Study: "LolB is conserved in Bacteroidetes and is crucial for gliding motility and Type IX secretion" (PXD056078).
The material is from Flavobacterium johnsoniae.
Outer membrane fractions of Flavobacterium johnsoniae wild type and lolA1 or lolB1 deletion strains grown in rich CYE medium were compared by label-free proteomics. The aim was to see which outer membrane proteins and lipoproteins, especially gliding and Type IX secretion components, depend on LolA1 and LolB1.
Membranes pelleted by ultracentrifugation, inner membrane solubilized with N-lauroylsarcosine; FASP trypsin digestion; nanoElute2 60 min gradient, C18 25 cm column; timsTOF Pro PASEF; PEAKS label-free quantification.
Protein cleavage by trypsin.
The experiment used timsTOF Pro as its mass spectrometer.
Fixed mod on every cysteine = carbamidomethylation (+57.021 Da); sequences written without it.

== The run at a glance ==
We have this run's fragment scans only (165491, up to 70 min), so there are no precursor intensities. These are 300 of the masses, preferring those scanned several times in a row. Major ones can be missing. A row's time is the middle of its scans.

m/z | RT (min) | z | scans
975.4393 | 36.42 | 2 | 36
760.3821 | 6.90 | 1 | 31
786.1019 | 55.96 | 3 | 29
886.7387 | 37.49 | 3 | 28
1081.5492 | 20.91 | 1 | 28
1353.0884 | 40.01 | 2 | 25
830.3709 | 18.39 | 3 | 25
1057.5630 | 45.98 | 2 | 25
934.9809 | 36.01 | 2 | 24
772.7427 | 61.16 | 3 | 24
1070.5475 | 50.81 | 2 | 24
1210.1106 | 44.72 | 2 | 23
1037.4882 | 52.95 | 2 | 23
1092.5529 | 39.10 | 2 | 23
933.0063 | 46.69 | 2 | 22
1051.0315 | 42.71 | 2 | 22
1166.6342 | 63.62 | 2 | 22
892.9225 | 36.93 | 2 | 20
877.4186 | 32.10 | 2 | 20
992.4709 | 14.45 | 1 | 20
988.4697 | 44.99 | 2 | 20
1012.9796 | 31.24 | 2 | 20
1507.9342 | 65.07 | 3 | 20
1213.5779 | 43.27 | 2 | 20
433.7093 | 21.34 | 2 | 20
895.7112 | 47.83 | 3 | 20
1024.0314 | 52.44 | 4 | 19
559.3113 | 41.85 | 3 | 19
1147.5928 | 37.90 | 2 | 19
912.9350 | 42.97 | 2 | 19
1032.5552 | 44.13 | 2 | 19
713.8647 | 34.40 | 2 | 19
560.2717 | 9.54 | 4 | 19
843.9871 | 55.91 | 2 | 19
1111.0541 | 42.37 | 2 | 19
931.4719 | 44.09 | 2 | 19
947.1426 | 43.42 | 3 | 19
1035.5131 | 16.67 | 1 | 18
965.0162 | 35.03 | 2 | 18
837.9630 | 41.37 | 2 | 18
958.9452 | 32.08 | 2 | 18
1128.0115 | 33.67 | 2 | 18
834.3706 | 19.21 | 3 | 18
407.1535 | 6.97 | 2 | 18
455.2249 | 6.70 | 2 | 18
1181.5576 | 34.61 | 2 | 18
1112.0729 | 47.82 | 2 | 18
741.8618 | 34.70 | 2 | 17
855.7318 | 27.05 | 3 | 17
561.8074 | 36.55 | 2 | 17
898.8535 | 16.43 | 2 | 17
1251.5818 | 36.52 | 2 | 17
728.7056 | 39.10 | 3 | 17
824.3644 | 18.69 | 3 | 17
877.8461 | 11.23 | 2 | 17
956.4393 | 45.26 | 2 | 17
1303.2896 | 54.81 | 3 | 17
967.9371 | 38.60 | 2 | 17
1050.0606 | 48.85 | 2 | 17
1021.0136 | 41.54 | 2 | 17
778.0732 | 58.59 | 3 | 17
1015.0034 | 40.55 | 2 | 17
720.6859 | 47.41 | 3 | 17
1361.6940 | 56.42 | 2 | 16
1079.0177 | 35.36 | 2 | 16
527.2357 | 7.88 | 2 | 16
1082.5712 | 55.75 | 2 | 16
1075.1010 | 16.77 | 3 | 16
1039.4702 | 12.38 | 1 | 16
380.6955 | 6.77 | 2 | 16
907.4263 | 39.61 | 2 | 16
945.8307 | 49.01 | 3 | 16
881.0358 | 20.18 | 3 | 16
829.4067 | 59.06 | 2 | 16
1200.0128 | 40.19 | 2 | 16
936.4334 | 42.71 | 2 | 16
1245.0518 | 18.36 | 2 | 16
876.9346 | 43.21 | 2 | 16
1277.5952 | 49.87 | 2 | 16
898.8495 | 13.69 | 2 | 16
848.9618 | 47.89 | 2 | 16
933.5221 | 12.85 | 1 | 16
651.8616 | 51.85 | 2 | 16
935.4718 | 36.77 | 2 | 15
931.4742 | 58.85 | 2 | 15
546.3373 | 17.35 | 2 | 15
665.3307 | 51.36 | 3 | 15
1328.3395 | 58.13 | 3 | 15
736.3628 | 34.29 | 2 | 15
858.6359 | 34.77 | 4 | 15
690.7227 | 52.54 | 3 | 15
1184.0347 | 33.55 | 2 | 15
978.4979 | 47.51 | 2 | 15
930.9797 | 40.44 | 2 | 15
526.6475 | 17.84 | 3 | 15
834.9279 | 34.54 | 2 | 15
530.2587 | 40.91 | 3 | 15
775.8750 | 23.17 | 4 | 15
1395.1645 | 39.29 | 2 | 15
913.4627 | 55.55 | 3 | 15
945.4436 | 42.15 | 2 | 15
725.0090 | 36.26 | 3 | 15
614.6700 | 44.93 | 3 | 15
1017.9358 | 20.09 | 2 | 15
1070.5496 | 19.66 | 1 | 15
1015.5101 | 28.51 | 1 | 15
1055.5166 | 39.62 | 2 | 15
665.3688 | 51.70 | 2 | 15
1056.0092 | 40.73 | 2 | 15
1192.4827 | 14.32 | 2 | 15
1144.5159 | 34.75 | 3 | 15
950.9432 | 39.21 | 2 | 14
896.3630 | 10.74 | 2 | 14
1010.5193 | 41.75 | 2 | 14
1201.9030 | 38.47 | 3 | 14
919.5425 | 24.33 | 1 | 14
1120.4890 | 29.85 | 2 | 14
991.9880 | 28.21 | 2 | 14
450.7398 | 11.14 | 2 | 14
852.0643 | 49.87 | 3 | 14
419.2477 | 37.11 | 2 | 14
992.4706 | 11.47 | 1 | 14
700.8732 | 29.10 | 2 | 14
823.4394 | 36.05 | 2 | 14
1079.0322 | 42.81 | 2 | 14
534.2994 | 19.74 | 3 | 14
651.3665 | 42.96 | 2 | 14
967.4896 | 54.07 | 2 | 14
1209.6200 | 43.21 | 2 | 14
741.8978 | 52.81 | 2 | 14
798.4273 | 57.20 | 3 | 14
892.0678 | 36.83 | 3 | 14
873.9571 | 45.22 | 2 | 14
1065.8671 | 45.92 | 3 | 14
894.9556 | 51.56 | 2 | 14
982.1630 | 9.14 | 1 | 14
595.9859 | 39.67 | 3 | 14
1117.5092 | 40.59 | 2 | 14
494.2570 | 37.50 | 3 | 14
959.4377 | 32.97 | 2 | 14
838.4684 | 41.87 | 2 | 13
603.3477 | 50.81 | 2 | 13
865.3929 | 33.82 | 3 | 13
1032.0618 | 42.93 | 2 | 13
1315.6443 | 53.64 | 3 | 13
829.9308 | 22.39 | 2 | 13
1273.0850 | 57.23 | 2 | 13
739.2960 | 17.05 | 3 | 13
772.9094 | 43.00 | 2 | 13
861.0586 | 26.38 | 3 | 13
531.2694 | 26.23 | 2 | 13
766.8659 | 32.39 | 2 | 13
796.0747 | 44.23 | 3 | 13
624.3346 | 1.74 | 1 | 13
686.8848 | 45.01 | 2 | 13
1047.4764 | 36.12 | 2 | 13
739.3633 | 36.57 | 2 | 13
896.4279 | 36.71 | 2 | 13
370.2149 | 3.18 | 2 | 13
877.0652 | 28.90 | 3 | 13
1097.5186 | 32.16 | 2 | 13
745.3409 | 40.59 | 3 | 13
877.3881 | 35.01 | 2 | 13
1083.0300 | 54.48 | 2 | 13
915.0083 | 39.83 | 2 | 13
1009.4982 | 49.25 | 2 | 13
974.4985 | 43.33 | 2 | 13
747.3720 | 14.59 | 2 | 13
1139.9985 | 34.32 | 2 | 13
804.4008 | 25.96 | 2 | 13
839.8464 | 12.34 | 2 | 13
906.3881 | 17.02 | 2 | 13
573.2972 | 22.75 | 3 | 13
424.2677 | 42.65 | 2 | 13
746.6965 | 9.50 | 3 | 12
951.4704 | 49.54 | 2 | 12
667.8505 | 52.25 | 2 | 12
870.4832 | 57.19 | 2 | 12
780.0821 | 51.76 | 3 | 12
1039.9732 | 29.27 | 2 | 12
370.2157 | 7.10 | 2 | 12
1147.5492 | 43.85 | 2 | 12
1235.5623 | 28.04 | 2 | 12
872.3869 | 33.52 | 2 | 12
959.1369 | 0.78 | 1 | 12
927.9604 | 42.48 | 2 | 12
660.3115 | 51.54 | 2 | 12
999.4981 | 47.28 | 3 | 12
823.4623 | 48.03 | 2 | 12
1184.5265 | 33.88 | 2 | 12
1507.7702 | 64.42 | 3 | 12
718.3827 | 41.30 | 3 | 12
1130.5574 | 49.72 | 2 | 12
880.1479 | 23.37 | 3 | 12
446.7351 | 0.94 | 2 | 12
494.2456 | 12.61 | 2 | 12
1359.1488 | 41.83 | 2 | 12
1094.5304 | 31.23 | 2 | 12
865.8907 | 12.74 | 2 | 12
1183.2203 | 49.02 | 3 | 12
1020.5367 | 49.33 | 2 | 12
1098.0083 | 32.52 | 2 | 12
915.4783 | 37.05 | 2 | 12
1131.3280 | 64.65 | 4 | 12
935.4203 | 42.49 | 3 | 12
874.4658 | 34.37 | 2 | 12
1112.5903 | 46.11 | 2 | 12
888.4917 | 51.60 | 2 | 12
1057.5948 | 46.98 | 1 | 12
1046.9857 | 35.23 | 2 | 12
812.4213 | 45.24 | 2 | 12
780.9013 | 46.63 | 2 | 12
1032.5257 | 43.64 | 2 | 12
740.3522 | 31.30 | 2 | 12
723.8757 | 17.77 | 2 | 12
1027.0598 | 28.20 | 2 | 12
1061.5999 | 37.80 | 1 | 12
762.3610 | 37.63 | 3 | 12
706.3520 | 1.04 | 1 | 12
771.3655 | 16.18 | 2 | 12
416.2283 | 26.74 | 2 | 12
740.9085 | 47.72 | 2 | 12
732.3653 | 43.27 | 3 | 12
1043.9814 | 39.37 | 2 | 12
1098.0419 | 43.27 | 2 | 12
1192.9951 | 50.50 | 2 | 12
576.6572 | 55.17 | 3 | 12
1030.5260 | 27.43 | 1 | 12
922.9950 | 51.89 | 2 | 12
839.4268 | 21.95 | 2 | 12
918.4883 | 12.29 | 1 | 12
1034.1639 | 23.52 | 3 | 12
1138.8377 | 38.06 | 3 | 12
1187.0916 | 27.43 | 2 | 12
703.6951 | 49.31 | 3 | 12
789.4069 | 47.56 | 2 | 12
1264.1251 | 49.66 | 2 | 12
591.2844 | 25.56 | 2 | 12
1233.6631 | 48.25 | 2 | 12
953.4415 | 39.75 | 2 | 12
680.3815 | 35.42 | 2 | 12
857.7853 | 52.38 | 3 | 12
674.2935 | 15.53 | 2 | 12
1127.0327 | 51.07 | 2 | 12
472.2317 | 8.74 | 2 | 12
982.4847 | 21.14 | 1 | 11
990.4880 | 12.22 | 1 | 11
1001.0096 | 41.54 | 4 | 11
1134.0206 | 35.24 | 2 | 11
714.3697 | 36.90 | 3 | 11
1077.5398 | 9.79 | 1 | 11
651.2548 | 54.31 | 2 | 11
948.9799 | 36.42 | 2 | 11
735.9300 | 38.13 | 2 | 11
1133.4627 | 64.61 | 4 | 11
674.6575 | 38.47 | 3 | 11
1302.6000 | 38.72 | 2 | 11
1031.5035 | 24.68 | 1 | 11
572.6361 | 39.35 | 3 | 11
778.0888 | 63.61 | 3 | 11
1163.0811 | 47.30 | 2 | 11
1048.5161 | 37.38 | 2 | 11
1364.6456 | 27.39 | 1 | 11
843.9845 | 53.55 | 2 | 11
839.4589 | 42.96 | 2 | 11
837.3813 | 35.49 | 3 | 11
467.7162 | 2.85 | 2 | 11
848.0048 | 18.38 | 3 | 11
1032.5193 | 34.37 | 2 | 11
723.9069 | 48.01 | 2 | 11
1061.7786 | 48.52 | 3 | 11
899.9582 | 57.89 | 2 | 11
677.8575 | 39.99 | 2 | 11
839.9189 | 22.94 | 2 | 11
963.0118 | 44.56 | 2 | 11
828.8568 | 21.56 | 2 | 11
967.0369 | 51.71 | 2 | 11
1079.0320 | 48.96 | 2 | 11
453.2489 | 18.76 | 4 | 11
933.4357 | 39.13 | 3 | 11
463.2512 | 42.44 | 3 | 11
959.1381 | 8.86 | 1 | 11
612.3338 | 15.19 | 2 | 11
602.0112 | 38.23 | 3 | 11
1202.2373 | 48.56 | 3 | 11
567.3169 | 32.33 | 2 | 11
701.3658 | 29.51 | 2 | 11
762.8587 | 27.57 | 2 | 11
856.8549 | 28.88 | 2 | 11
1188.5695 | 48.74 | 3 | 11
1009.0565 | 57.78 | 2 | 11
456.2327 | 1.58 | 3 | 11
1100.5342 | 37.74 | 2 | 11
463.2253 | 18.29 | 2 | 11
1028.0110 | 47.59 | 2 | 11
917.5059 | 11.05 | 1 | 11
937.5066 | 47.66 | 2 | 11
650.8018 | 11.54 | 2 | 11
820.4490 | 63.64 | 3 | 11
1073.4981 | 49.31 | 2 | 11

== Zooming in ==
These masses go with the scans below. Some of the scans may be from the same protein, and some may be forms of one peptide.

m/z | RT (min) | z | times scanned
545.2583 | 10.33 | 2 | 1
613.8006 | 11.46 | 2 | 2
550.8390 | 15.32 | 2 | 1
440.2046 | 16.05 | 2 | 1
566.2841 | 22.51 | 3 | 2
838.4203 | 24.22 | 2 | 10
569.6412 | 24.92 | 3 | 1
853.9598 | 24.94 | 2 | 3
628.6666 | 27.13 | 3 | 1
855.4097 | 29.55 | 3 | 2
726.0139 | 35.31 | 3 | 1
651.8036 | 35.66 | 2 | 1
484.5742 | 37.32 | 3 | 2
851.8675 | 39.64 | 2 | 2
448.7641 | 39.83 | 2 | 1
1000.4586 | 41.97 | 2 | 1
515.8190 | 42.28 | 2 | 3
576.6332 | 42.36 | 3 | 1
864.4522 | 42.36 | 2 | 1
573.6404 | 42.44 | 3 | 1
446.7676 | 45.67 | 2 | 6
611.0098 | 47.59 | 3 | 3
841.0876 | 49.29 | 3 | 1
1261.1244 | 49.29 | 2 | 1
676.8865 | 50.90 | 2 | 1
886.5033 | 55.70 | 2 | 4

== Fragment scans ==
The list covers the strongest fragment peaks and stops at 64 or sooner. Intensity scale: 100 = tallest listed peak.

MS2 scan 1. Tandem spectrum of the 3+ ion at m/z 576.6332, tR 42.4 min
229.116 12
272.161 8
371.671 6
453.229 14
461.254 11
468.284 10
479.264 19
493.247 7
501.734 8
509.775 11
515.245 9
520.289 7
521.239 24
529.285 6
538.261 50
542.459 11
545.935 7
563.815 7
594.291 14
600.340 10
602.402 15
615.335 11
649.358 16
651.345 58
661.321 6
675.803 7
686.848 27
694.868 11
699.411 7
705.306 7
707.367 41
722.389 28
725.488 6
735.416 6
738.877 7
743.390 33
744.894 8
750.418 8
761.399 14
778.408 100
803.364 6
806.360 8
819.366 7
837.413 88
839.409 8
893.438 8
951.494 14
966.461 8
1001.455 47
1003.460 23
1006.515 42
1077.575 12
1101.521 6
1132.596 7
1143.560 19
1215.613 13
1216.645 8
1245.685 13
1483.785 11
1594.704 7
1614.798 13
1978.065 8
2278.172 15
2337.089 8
Identified fragments: b4-H2O at 461.254, b4 at 479.264, y4-NH3 at 521.239, y4 at 538.261, b5 at 594.291, y5 at 651.345, b6 at 707.367, y6 at 722.389, y13^2+ at 743.390, a7 at 750.418, b7 at 778.408, y7 at 837.413, b9 at 1006.515, b10 at 1077.575
Sequences that fit:
1. ELHVDLALDAINYNK, probability 0.99
Protein: Phosphohexomutase (Fjoh_0266, A5FNC2)

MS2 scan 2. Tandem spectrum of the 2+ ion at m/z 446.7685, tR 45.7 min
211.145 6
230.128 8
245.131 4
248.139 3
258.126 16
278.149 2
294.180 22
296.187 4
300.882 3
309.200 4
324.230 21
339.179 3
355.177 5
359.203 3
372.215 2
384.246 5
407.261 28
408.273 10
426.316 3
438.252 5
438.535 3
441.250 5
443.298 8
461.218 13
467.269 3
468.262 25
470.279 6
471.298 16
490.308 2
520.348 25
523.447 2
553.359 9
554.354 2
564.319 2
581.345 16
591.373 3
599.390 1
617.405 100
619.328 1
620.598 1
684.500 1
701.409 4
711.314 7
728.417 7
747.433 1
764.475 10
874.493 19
Identified fragments: internal PL at 211.145, a2 at 248.139, b2-H2O at 258.126, y2 at 294.180, y5^2+ at 309.200, internal PLL at 324.230, b3-H2O at 355.177, y3 at 407.261, prec-NH3^2+ at 438.252, b4-H2O at 468.262, internal FPLL at 471.298, y4 at 520.348, b5-H2O at 581.345, y5 at 617.405, b6-H2O at 728.417, y6-NH3 at 747.433, y6 at 764.475
Sequences that fit:
1. QFPLLFK, probability 0.99
Protein: Phosphohexomutase (Fjoh_0266, A5FNC2)

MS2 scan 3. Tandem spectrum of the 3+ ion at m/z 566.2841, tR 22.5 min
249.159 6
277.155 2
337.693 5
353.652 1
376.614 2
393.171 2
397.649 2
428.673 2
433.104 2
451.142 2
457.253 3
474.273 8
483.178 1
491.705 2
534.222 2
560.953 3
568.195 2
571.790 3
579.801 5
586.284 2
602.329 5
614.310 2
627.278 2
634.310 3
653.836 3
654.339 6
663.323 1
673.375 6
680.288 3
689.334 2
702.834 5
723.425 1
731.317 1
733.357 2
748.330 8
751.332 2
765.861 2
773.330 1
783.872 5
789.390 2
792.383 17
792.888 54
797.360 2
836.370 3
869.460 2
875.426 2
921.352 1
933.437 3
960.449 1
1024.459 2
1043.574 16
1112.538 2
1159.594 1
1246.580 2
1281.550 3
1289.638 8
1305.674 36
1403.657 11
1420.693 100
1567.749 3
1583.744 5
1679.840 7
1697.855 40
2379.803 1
Identified fragments: a2 at 249.159, b2 at 277.155, y4-NH3 at 457.253, y4 at 474.273, y10^2+ at 579.801, y5 at 602.329, y6 at 673.375, y13-NH3^2+ at 783.872, y13^2+ at 792.383, y8-H2O at 869.460, b8 at 1024.459, y9 at 1043.574, y11 at 1305.674, y12-NH3 at 1403.657, y12 at 1420.693, y13 at 1583.744
Sequences that fit:
1. LYDFDRVDAQGNKR, probability 0.99
Protein: Phosphohexomutase (Fjoh_0266, A5FNC2)

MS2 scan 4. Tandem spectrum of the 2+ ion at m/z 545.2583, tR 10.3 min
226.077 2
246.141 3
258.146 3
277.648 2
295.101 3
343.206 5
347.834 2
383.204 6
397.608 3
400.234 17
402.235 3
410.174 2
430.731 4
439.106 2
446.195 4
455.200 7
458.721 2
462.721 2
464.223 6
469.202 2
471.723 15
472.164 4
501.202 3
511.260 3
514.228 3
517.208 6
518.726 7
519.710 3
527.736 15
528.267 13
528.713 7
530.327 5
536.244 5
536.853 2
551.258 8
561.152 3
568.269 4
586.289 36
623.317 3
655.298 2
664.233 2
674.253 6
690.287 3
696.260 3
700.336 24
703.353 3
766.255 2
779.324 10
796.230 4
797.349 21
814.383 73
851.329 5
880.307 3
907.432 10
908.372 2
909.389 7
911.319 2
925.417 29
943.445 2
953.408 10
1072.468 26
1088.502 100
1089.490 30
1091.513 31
Identified fragments: y3 at 343.206, y4-NH3 at 383.204, y4 at 400.234, y9-H2O^2+ at 462.721, y9^2+ at 471.723, y5-H2O at 511.260, prec-H2O^2+ at 536.244, y6 at 586.289, b6 at 690.287, y7 at 700.336, y8-NH3 at 797.349, y8 at 814.383, y9-NH3 at 925.417
Sequences that fit:
1. FQNNGEGPAR, probability 0.99
Protein: PKD domain-containing protein (Fjoh_1272, A5FKG3)

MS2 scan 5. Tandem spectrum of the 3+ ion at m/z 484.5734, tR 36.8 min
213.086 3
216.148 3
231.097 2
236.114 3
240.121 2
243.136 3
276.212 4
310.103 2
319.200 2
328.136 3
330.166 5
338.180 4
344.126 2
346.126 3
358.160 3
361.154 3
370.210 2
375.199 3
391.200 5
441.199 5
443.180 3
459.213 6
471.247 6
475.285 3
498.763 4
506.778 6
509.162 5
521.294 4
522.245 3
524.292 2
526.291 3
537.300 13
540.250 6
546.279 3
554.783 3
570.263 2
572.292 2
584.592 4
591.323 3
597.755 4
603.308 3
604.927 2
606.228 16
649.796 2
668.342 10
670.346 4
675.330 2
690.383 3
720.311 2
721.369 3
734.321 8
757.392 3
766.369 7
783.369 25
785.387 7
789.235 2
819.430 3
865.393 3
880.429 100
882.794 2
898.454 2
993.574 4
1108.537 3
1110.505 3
Identified fragments: internal PD at 213.086, internal ET at 231.097, b2 at 243.136, internal TDI at 330.166, internal PDM at 344.126, internal ETD at 346.126, internal FDK at 391.200, b4-H2O at 441.199, b4 at 459.213, y4 at 537.300, b5 at 572.292, y5 at 668.342, internal PDMFDK at 734.321, b7-H2O at 766.369, y6 at 783.369, y7 at 880.429, y9 at 1108.537
Sequences that fit:
1. LETDIPDMFDKK, probability 0.99
Protein: PKD domain-containing protein (Fjoh_1272, A5FKG3)

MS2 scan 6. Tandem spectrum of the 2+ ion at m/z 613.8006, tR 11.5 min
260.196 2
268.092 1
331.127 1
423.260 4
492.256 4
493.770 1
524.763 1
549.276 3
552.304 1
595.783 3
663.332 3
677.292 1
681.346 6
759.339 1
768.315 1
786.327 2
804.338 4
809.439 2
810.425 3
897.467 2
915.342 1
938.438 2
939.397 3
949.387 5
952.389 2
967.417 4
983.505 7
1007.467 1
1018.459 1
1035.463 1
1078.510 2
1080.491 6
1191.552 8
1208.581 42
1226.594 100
Identified fragments: y2 at 260.196, b3 at 331.127, y3 at 423.260, y8^2+ at 492.256, y9^2+ at 549.276, y4 at 552.304, y5-H2O at 663.332, y5 at 681.346, b7-H2O at 786.327, b7 at 804.338, y6 at 809.439, b8-H2O at 949.387, y8 at 983.505, b9 at 1080.491, prec at 1226.594
Sequences that fit:
1. ENSSKEEYLK, probability 0.99
Protein: Phosphohexomutase (Fjoh_0266, A5FNC2)

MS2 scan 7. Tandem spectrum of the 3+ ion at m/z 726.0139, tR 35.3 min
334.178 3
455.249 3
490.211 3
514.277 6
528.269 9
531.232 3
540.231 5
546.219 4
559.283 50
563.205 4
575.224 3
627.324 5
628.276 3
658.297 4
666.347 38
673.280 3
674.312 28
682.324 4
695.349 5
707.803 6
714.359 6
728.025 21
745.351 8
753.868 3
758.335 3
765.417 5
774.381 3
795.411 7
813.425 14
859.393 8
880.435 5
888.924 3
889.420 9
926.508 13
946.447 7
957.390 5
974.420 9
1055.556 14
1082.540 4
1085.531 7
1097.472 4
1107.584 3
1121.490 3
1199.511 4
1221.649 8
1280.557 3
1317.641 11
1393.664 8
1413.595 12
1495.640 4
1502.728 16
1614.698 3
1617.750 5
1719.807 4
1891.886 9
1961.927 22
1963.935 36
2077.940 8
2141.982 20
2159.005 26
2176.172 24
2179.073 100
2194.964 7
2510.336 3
Identified fragments: b8-NH3^2+ at 455.249, y5 at 559.283, b5 at 627.324, y6 at 674.312, b6 at 714.359, y7 at 745.351, b7-H2O at 795.411, b7 at 813.425, y8 at 859.393, b8 at 926.508, y9-NH3 at 957.390, y9 at 974.420, b9 at 1055.556, y10 at 1121.490, b11 at 1317.641, b13 at 1502.728, b14 at 1617.750
Sequences that fit:
1. IYHNVSVLEFDNADPGETR, probability 0.99
Protein: PKD domain-containing protein (Fjoh_1272, A5FKG3)

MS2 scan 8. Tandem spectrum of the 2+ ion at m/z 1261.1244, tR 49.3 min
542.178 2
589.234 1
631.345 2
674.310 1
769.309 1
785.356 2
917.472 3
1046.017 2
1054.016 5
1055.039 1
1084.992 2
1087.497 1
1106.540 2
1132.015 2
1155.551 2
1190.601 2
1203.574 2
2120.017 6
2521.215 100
Identified fragments: y6 at 631.345, b6 at 674.310, b7-H2O at 785.356, b11 at 1203.574, prec at 2521.215
Sequences that fit:
1. ITGESWELSTVEGDVSTVANGELK, probability 0.60
Protein: Phosphohexomutase (Fjoh_0266, A5FNC2), if the peptide is right

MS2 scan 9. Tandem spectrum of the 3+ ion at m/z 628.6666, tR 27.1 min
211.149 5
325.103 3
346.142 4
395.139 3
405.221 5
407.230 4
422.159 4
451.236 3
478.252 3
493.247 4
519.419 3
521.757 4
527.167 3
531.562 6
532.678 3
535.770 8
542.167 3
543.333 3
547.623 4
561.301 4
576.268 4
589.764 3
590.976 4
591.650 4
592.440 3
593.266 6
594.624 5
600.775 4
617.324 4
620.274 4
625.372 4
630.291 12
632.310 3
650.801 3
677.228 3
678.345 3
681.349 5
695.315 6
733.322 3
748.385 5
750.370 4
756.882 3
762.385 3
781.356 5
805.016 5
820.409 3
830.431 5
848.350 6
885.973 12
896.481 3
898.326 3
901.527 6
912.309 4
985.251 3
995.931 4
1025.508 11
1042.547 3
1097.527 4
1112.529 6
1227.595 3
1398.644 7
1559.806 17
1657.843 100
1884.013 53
Identified fragments: y6^2+ at 405.221, internal EEY at 422.159, y5 at 681.349, y14-H2O^2+ at 820.409, y15^2+ at 885.973, y7 at 896.481, b8 at 901.527, y9 at 1097.527, y14 at 1657.843, prec at 1884.013
Sequences that fit:
1. IIVGFKENSSKEEYLK, probability 0.85
Protein: Phosphohexomutase (Fjoh_0266, A5FNC2)

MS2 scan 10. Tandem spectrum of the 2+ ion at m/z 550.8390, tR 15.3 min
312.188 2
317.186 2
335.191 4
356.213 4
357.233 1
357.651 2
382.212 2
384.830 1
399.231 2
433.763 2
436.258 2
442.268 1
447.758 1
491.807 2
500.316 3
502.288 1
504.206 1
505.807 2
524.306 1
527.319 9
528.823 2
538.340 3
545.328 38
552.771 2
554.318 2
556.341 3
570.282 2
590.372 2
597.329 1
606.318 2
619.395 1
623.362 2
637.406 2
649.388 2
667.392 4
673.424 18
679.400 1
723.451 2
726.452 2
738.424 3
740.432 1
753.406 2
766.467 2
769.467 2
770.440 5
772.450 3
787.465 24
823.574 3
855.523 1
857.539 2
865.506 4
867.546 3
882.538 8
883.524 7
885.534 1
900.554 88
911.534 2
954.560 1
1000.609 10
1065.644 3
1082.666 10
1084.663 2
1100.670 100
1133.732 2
Identified fragments: y3-H2O at 317.186, y3 at 335.191, y8-NH3^2+ at 442.268, y9-NH3^2+ at 491.807, y9^2+ at 500.316, y5-H2O at 527.319, b5-H2O at 538.340, y5 at 545.328, b5 at 556.341, y6 at 673.424, b7 at 766.467, y7-H2O at 769.467, y7-NH3 at 770.440, y7 at 787.465, b8 at 867.546, y8-H2O at 882.538, y8-NH3 at 883.524, y8 at 900.554, b9 at 954.560, prec at 1100.670
Sequences that fit:
1. TVLNKPITSK, probability 0.99
Protein: Phosphohexomutase (Fjoh_0266, A5FNC2)

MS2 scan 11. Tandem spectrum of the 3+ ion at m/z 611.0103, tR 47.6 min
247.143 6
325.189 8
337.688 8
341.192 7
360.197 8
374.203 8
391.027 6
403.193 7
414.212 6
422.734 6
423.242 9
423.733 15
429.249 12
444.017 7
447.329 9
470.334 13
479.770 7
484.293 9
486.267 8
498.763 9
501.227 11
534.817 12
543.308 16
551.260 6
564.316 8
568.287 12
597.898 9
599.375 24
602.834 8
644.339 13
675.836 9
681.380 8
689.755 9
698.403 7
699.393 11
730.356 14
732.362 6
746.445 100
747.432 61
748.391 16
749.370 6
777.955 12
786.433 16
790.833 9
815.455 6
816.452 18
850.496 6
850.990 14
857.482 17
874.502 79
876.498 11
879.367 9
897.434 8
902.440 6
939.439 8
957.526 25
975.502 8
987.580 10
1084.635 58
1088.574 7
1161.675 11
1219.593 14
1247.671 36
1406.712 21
Identified fragments: internal PNL at 325.189, b6^2+ at 374.203, b7-NH3^2+ at 414.212, y7-NH3^2+ at 429.249, y4 at 470.334, y5 at 599.375, b6-NH3 at 730.356, y6 at 746.445, b13^2+ at 786.433, y14^2+ at 850.496, y7-NH3 at 857.482, y7 at 874.502, b8 at 957.526, y8 at 987.580, y9 at 1084.635
Sequences that fit:
1. MKPNLYPLQFEPILK, probability 0.99
Protein: Phosphohexomutase (Fjoh_0266, A5FNC2)

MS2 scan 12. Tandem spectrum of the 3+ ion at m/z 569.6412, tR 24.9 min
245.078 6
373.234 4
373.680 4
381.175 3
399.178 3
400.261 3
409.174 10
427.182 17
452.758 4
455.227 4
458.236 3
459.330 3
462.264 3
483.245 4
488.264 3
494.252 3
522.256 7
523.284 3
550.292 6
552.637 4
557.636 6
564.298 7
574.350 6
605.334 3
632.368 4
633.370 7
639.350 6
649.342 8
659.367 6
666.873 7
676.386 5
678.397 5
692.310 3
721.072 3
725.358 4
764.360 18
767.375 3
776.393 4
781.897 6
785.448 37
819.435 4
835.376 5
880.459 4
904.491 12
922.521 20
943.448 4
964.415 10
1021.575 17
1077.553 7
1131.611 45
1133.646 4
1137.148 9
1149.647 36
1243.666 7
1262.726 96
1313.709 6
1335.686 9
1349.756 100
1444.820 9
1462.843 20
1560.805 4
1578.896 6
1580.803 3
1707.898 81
Identified fragments: b2 at 245.078, b4-H2O at 427.182, y8-H2O^2+ at 452.758, internal PNDK at 455.227, y4 at 459.330, y5 at 574.350, internal PNDKLA at 639.350, y12-NH3^2+ at 666.873, y7 at 785.448, y8-H2O at 904.491, y8 at 922.521, y9 at 1021.575, y10-H2O at 1131.611, y10 at 1149.647, y11 at 1262.726, y12 at 1349.756, y13-H2O at 1444.820, y13 at 1462.843, b14 at 1560.805
Sequences that fit:
1. EDLSIQVHPNDKLAK, probability 0.99
Protein: Phosphohexomutase (Fjoh_0266, A5FNC2)

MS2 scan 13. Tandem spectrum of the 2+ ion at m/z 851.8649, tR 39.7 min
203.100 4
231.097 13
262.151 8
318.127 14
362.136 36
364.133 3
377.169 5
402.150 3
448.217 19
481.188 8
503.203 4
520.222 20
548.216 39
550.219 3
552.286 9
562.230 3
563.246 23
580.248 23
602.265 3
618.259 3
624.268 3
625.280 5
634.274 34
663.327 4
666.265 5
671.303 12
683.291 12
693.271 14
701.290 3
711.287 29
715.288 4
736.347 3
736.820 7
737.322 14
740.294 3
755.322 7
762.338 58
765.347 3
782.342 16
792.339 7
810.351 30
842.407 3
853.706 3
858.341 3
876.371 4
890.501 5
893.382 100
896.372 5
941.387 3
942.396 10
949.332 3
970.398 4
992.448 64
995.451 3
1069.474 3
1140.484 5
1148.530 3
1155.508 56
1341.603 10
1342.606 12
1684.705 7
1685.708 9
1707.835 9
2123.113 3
Identified fragments: a2 at 203.100, b2 at 231.097, y2 at 262.151, internal MW at 318.127, b3 at 362.136, y4 at 448.217, internal MWY at 481.188, a4 at 520.222, b4 at 548.216, y5 at 563.246, y6 at 634.274, y11^2+ at 671.303, a5 at 683.291, b5-H2O at 693.271, b5 at 711.287, y12^2+ at 736.820, y7 at 762.338, b6-H2O at 792.339, b6 at 810.351, y8 at 893.382, b7 at 941.387, y9 at 992.448, b9 at 1140.484, y10 at 1155.508, y11 at 1341.603, y11 M+1 at 1342.606
Sequences that fit:
1. TEMWYVMQADADSR, probability 0.99
Protein: Phosphohexomutase (Fjoh_0266, A5FNC2)

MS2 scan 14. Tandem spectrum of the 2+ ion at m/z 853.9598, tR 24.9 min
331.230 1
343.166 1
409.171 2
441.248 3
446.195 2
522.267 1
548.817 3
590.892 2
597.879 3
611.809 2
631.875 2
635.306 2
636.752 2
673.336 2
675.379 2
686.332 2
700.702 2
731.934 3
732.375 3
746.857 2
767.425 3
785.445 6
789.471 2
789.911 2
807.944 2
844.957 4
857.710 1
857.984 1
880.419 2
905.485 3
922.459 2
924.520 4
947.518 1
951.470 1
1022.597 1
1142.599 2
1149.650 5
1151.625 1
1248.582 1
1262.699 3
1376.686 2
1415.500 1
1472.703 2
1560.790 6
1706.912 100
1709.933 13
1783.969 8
Same neutral mass as scan 12, at another charge and at about the same time. The peaks in common include scan 12's b14, y7, y10 and y11.
Identified fragments: y3 at 331.230, y11^2+ at 631.875, y12^2+ at 675.379, b6 at 686.332, y13^2+ at 731.934, y7 at 785.445, prec-H2O^2+ at 844.957, y8-NH3 at 905.485, b8 at 922.459, y10 at 1149.650, b11 at 1248.582, y11 at 1262.699, b12 at 1376.686, b14 at 1560.790, prec at 1706.912
Sequences that fit:
1. EDLSIQVHPNDKLAK, probability 0.99
Protein: Phosphohexomutase (Fjoh_0266, A5FNC2)

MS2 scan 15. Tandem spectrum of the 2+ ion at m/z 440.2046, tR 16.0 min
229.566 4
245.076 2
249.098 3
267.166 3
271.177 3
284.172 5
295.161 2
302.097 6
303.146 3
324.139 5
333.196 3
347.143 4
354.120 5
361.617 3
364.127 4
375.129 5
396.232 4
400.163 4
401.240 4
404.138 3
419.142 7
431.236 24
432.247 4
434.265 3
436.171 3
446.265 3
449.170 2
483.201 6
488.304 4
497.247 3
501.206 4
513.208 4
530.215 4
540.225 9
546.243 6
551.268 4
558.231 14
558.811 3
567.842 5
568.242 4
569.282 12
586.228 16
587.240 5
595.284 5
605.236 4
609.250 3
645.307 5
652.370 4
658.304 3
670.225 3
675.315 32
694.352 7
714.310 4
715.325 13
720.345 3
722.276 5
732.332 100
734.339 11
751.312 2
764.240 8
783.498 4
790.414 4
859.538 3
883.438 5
Identified fragments: y2 at 284.172, internal GED at 302.097, internal DFH at 400.163, y3 at 431.236, b4 at 449.170, y5 at 675.315, y6-H2O at 714.310, y6 at 732.332
Sequences that fit:
1. FGEDFHK, probability 0.95
Protein: PKD domain-containing protein (Fjoh_1272, A5FKG3)

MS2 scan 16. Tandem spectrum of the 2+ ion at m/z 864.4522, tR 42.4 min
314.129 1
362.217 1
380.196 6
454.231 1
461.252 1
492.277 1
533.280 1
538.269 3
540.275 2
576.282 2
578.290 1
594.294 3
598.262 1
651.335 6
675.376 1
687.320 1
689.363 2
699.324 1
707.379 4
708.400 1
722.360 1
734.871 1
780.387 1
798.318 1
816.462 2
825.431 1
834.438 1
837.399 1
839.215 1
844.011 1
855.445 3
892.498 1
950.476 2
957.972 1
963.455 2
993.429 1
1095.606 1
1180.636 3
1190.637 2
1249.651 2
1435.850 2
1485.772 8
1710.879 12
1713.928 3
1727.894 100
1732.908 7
Same neutral mass as scan 1, in a different charge state and at about the same time. Shared peaks include scan 1's b5, b6, y4, y5 and y7.
Identified fragments: b3 at 380.196, b4-H2O at 461.252, y4 at 538.269, b5-H2O at 576.282, b5 at 594.294, y5 at 651.335, b6-H2O at 689.363, b6 at 707.379, y13-NH3^2+ at 734.871, y7 at 837.399, prec-H2O^2+ at 855.445, y8 at 950.476, b11 at 1190.637, y11 at 1249.651, y13 at 1485.772, prec at 1727.894
Sequences that fit:
1. ELHVDLALDAINYNK, probability 0.99
Protein: Phosphohexomutase (Fjoh_0266, A5FNC2)

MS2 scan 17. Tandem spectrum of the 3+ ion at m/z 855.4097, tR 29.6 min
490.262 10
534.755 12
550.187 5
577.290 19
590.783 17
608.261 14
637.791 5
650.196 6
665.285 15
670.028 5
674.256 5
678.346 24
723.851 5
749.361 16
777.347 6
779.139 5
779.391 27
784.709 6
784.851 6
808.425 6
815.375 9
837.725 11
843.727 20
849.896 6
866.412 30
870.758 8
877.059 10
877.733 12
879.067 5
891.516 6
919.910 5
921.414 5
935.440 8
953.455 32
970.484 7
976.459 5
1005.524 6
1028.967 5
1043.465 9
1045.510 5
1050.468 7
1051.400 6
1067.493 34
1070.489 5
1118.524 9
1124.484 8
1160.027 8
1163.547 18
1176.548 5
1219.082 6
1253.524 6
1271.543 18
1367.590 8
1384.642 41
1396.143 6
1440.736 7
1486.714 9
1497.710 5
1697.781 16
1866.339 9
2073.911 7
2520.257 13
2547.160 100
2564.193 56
Identified fragments: y4 at 490.262, y5 at 577.290, y11^2+ at 590.783, b5 at 608.261, b6 at 665.285, y6 at 678.346, b13^2+ at 749.361, y7 at 779.391, b15^2+ at 849.896, y8 at 866.412, y9-H2O at 935.440, y9 at 953.455, y18-NH3^2+ at 970.484, b19-H2O^2+ at 1028.967, y10-NH3 at 1050.468, y10 at 1067.493, b10 at 1124.484, y11-NH3 at 1163.547, b11-H2O at 1253.524, b11 at 1271.543, b12-NH3 at 1367.590, b12 at 1384.642, y13 at 1440.736, b13 at 1497.710, prec at 2564.193
Sequences that fit:
1. VDTYEGDKESFLINSSTTSNQTK, probability 0.99
Protein: PKD domain-containing protein (Fjoh_1272, A5FKG3)

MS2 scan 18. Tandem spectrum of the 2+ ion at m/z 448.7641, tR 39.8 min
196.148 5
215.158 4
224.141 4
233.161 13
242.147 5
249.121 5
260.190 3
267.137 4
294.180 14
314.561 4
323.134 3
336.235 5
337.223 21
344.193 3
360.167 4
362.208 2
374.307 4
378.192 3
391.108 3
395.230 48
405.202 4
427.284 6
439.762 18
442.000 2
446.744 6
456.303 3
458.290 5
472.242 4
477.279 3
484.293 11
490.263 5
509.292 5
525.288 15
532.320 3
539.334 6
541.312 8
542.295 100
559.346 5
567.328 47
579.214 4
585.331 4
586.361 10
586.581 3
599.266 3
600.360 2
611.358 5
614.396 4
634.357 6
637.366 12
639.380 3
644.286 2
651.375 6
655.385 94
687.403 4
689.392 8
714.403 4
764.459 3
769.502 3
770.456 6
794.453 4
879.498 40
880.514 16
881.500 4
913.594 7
Identified fragments: b2-H2O at 224.141, b2 at 242.147, internal FT at 249.121, y2 at 294.180, b3-H2O at 337.223, internal IFT-H2O at 344.193, internal IFT at 362.208, y3 at 395.230, prec-H2O^2+ at 439.762, b4-H2O at 484.293, y4 at 542.295, b5-H2O at 585.331, y5-H2O at 637.366, y5 at 655.385
Sequences that fit:
1. QIIFTFK, probability 0.99
Protein: PKD domain-containing protein (Fjoh_1272, A5FKG3)

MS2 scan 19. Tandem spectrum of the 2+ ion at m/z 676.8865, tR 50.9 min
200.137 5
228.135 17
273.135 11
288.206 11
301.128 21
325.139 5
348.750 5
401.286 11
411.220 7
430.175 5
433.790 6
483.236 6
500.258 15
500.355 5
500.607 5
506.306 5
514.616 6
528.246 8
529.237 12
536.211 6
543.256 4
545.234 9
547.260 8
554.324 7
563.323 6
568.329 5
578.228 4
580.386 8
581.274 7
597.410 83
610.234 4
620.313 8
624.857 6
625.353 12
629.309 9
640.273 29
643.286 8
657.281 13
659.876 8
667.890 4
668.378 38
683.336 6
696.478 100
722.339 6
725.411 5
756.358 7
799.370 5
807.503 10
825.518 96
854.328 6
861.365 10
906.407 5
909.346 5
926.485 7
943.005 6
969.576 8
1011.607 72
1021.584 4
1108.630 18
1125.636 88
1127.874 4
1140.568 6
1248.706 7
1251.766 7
Identified fragments: a2 at 200.137, b2 at 228.135, internal NW-CO at 273.135, y2 at 288.206, internal NW at 301.128, y3 at 401.286, internal NWE at 430.175, a4 at 500.258, y4 at 500.355, y8^2+ at 506.306, b4 at 528.246, internal NWEV at 529.237, internal INWE at 543.256, y9-H2O^2+ at 554.324, y9^2+ at 563.323, y5-NH3 at 580.386, y5 at 597.410, b5-NH3 at 640.273, prec-H2O^2+ at 667.890, prec-NH3^2+ at 668.378, y6 at 696.478, b6 at 756.358, y7-H2O at 807.503, y7 at 825.518, y8 at 1011.607, y9-NH3 at 1108.630, y9 at 1125.636
Sequences that fit:
1. NINWEVPVLIR, probability 0.99
Protein: PKD domain-containing protein (Fjoh_1272, A5FKG3)

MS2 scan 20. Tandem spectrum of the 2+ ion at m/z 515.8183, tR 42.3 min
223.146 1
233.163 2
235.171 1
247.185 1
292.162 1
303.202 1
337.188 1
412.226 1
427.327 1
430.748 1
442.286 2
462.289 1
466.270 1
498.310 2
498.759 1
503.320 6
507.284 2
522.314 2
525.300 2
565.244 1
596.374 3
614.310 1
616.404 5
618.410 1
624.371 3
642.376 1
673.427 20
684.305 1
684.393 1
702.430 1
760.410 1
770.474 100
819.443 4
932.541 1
Identified fragments: a2 at 233.163, y3 at 303.202, y9^2+ at 442.286, y5 at 503.320, y6 at 616.404, y7 at 673.427, y8 at 770.474
Sequences that fit:
1. FLPGISIGVK, probability 0.99
Protein: PKD domain-containing protein (Fjoh_1272, A5FKG3)

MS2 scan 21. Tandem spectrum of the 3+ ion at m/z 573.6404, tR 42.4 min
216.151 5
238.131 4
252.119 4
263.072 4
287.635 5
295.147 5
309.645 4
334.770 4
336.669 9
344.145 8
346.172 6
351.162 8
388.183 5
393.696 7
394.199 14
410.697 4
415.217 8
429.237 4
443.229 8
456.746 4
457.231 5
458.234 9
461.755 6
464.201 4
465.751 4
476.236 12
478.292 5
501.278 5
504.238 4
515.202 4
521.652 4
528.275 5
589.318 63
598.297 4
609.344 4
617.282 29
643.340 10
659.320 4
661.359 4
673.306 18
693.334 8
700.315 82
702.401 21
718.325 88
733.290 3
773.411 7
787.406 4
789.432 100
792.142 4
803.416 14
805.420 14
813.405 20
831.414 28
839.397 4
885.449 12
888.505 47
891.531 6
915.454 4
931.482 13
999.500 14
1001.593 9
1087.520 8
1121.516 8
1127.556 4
Identified fragments: b4^2+ at 252.119, internal LDD at 344.145, internal SILD at 429.237, b8-H2O^2+ at 456.746, b8-NH3^2+ at 457.231, b8^2+ at 465.751, y4 at 476.236, y5 at 589.318, b5 at 617.282, b6-H2O at 700.315, y6 at 702.401, b6 at 718.325, y7 at 789.432, a7 at 803.416, b7-H2O at 813.405, b7 at 831.414, y8 at 888.505, b9-H2O at 999.500, y9 at 1001.593
Sequences that fit:
1. HLHDNTLVSILDDVK, probability 0.99
Protein: Phosphohexomutase (Fjoh_0266, A5FNC2)

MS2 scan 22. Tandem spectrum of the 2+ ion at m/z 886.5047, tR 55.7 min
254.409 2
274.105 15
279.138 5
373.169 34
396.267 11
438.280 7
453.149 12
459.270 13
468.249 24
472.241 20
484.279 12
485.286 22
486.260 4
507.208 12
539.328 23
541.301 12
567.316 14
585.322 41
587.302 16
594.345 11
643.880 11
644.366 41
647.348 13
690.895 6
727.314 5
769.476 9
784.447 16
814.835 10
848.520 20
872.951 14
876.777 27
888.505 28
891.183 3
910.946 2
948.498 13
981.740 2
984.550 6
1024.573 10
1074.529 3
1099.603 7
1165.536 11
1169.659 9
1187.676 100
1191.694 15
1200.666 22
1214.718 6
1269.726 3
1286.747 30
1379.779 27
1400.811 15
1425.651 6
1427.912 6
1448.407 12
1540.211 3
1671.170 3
Identified fragments: b3 at 274.105, b4 at 373.169, b5-H2O at 468.249, b5 at 486.260, b6-H2O at 567.316, b6 at 585.322, y12^2+ at 594.345, y13^2+ at 643.880, y12-H2O at 1169.659, y12 at 1187.676, y13-NH3 at 1269.726, y13 at 1286.747
Sequences that fit:
1. GDTVLVPAAINAFVLSGK, probability 0.60
Protein: Phosphohexomutase (Fjoh_0266, A5FNC2), if the peptide is right

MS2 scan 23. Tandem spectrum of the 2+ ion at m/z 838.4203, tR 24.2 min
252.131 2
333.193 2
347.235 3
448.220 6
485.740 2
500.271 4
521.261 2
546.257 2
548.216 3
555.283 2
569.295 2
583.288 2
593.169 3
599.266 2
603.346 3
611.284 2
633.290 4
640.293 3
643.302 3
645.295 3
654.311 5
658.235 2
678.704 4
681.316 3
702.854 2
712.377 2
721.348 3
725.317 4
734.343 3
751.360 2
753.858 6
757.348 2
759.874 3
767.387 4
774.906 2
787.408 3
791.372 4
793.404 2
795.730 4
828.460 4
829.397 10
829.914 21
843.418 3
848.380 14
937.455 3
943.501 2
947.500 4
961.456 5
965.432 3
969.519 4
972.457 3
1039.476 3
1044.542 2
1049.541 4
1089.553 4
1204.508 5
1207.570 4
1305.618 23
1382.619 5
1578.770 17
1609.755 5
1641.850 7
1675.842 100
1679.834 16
Identified fragments: y3 at 333.193, y4 at 448.220, b6-H2O at 569.295, y6 at 633.290, y13^2+ at 702.854, y7 at 734.343, b8 at 828.460, prec-H2O^2+ at 829.397, prec-NH3^2+ at 829.914, y8 at 848.380, y9 at 961.456, y10 at 1089.553, y12 at 1305.618, prec at 1675.842
Sequences that fit:
1. AVTVTDQLNTNAN[Deamidated]GTR, probability 0.85
Protein: PKD domain-containing protein (Fjoh_1272, A5FKG3)

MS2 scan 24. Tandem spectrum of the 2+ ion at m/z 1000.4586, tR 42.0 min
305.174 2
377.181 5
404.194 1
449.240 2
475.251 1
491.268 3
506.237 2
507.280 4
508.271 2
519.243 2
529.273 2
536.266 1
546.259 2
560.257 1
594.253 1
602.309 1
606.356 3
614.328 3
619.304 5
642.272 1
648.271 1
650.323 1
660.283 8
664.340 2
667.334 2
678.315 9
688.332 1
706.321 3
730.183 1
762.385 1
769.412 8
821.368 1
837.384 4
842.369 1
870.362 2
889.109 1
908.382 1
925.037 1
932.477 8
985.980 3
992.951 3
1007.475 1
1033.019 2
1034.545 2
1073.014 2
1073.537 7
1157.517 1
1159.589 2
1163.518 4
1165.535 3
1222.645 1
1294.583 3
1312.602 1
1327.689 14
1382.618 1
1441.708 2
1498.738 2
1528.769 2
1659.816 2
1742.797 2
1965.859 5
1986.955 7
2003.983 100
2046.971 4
Identified fragments: b3 at 377.181, y3 at 404.194, y5 at 614.328, b5 at 619.304, b6-H2O at 688.332, b7 at 837.384, y9 at 1163.518, y10 at 1294.583
Sequences that fit:
1. TFQIESMYPECPICPK, probability 0.90
Protein: PKD domain-containing protein (Fjoh_1272, A5FKG3)

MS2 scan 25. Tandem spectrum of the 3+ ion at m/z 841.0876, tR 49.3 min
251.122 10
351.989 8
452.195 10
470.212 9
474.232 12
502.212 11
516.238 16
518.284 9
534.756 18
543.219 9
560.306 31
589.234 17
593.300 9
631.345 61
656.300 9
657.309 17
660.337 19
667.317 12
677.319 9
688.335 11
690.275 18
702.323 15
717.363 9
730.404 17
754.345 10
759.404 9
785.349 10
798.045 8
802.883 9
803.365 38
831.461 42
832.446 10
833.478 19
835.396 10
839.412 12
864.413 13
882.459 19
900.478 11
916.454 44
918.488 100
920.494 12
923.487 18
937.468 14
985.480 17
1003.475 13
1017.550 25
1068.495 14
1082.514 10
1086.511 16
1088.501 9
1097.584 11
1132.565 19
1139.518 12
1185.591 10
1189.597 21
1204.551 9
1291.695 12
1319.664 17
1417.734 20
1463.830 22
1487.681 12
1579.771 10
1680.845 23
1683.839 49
Identified fragments: y5 at 560.306, y6 at 631.345, b6-H2O at 656.300, y7 at 730.404, b7-H2O at 785.349, b7 at 803.365, y8 at 831.461, prec-NH3^3+ at 835.396, y9-H2O at 900.478, b8 at 916.454, y9 at 918.488, b9-H2O at 985.480, b9 at 1003.475, y10 at 1017.550, b10-H2O at 1086.511, y11 at 1132.565, b11-H2O at 1185.591, y12 at 1189.597, y14 at 1417.734
Sequences that fit:
1. ITGESWELSTVEGDVSTVANGELK, probability 0.99
Protein: Phosphohexomutase (Fjoh_0266, A5FNC2)

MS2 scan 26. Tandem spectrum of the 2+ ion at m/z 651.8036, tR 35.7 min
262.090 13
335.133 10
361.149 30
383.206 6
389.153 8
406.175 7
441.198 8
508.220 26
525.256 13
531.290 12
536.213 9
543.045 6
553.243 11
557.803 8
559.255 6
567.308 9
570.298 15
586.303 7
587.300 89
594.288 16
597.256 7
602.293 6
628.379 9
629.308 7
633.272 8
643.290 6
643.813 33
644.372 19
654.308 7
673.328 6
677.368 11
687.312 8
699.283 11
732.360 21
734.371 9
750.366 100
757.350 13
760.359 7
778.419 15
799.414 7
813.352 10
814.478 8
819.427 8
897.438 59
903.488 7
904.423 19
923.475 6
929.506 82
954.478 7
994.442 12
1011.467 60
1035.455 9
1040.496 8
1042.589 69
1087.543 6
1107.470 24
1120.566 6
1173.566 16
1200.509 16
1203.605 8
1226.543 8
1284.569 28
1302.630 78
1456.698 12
Identified fragments: internal GYN at 335.133, b4-NH3 at 389.153, b4 at 406.175, internal PDLD at 441.198, b5-NH3 at 536.213, b5 at 553.243, y5 at 587.300, prec-NH3^2+ at 643.290, b6-NH3 at 699.283, y6-H2O at 732.360, y6 at 750.366, b7 at 813.352, y7 at 897.438, y8-NH3 at 994.442, y8 at 1011.467
Sequences that fit:
1. AGYNFYPDLDK, probability 0.99
Protein: PKD domain-containing protein (Fjoh_1272, A5FKG3)

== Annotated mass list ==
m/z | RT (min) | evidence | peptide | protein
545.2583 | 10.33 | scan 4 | FQNNGEGPAR | PKD domain-containing protein (A5FKG3)
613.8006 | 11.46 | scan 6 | ENSSKEEYLK | Phosphohexomutase (A5FNC2)
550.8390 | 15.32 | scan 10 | TVLNKPITSK | Phosphohexomutase (A5FNC2)
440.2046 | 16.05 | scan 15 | FGEDFHK | PKD domain-containing protein (A5FKG3)
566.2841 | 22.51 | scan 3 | LYDFDRVDAQGNKR | Phosphohexomutase (A5FNC2)
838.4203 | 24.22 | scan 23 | AVTVTDQLNTNAN[Deamidated]GTR | PKD domain-containing protein (A5FKG3)
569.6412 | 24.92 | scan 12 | EDLSIQVHPNDKLAK | Phosphohexomutase (A5FNC2)
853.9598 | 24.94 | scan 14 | EDLSIQVHPNDKLAK | Phosphohexomutase (A5FNC2)
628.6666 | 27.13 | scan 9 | IIVGFKENSSKEEYLK | Phosphohexomutase (A5FNC2)
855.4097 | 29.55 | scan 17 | VDTYEGDKESFLINSSTTSNQTK | PKD domain-containing protein (A5FKG3)
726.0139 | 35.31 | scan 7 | IYHNVSVLEFDNADPGETR | PKD domain-containing protein (A5FKG3)
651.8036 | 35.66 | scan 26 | AGYNFYPDLDK | PKD domain-containing protein (A5FKG3)
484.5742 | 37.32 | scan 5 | LETDIPDMFDKK | PKD domain-containing protein (A5FKG3)
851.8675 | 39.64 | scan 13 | TEMWYVMQADADSR | Phosphohexomutase (A5FNC2)
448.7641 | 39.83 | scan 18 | QIIFTFK | PKD domain-containing protein (A5FKG3)
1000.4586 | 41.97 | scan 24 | TFQIESMYPECPICPK | PKD domain-containing protein (A5FKG3)
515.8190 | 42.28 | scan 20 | FLPGISIGVK | PKD domain-containing protein (A5FKG3)
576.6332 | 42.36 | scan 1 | ELHVDLALDAINYNK | Phosphohexomutase (A5FNC2)
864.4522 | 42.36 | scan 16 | ELHVDLALDAINYNK | Phosphohexomutase (A5FNC2)
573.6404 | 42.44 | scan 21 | HLHDNTLVSILDDVK | Phosphohexomutase (A5FNC2)
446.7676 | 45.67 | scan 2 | QFPLLFK | Phosphohexomutase (A5FNC2)
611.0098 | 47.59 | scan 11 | MKPNLYPLQFEPILK | Phosphohexomutase (A5FNC2)
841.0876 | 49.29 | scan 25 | ITGESWELSTVEGDVSTVANGELK | Phosphohexomutase (A5FNC2)
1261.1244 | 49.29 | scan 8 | ITGESWELSTVEGDVSTVANGELK (uncertain) | Phosphohexomutase (A5FNC2), if the peptide is right
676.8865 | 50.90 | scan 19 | NINWEVPVLIR | PKD domain-containing protein (A5FKG3)
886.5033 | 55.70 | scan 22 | GDTVLVPAAINAFVLSGK (uncertain) | Phosphohexomutase (A5FNC2), if the peptide is right

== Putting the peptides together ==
- Scans 1, 2, 3, 6, 9, 10, 11, 12, 13, 14, 16, 21 and 25: 11 peptides of Phosphohexomutase (Fjoh_0266, A5FNC2). These scans cover residues 1-15, 26-59, 86-92, 98-112, 121-165 and 201-229 of its 322 residues. Scans 8 and 22 may belong here too.
- Scans 4, 5, 7, 15, 17, 18, 19, 20, 23, 24 and 26: 11 peptides of PKD domain-containing protein (Fjoh_1272, A5FKG3). These scans cover residues 242-260, 336-345, 349-376, 393-399, 427-433, 459-479, 513-528, 541-551 and 580-602 of its 650 residues.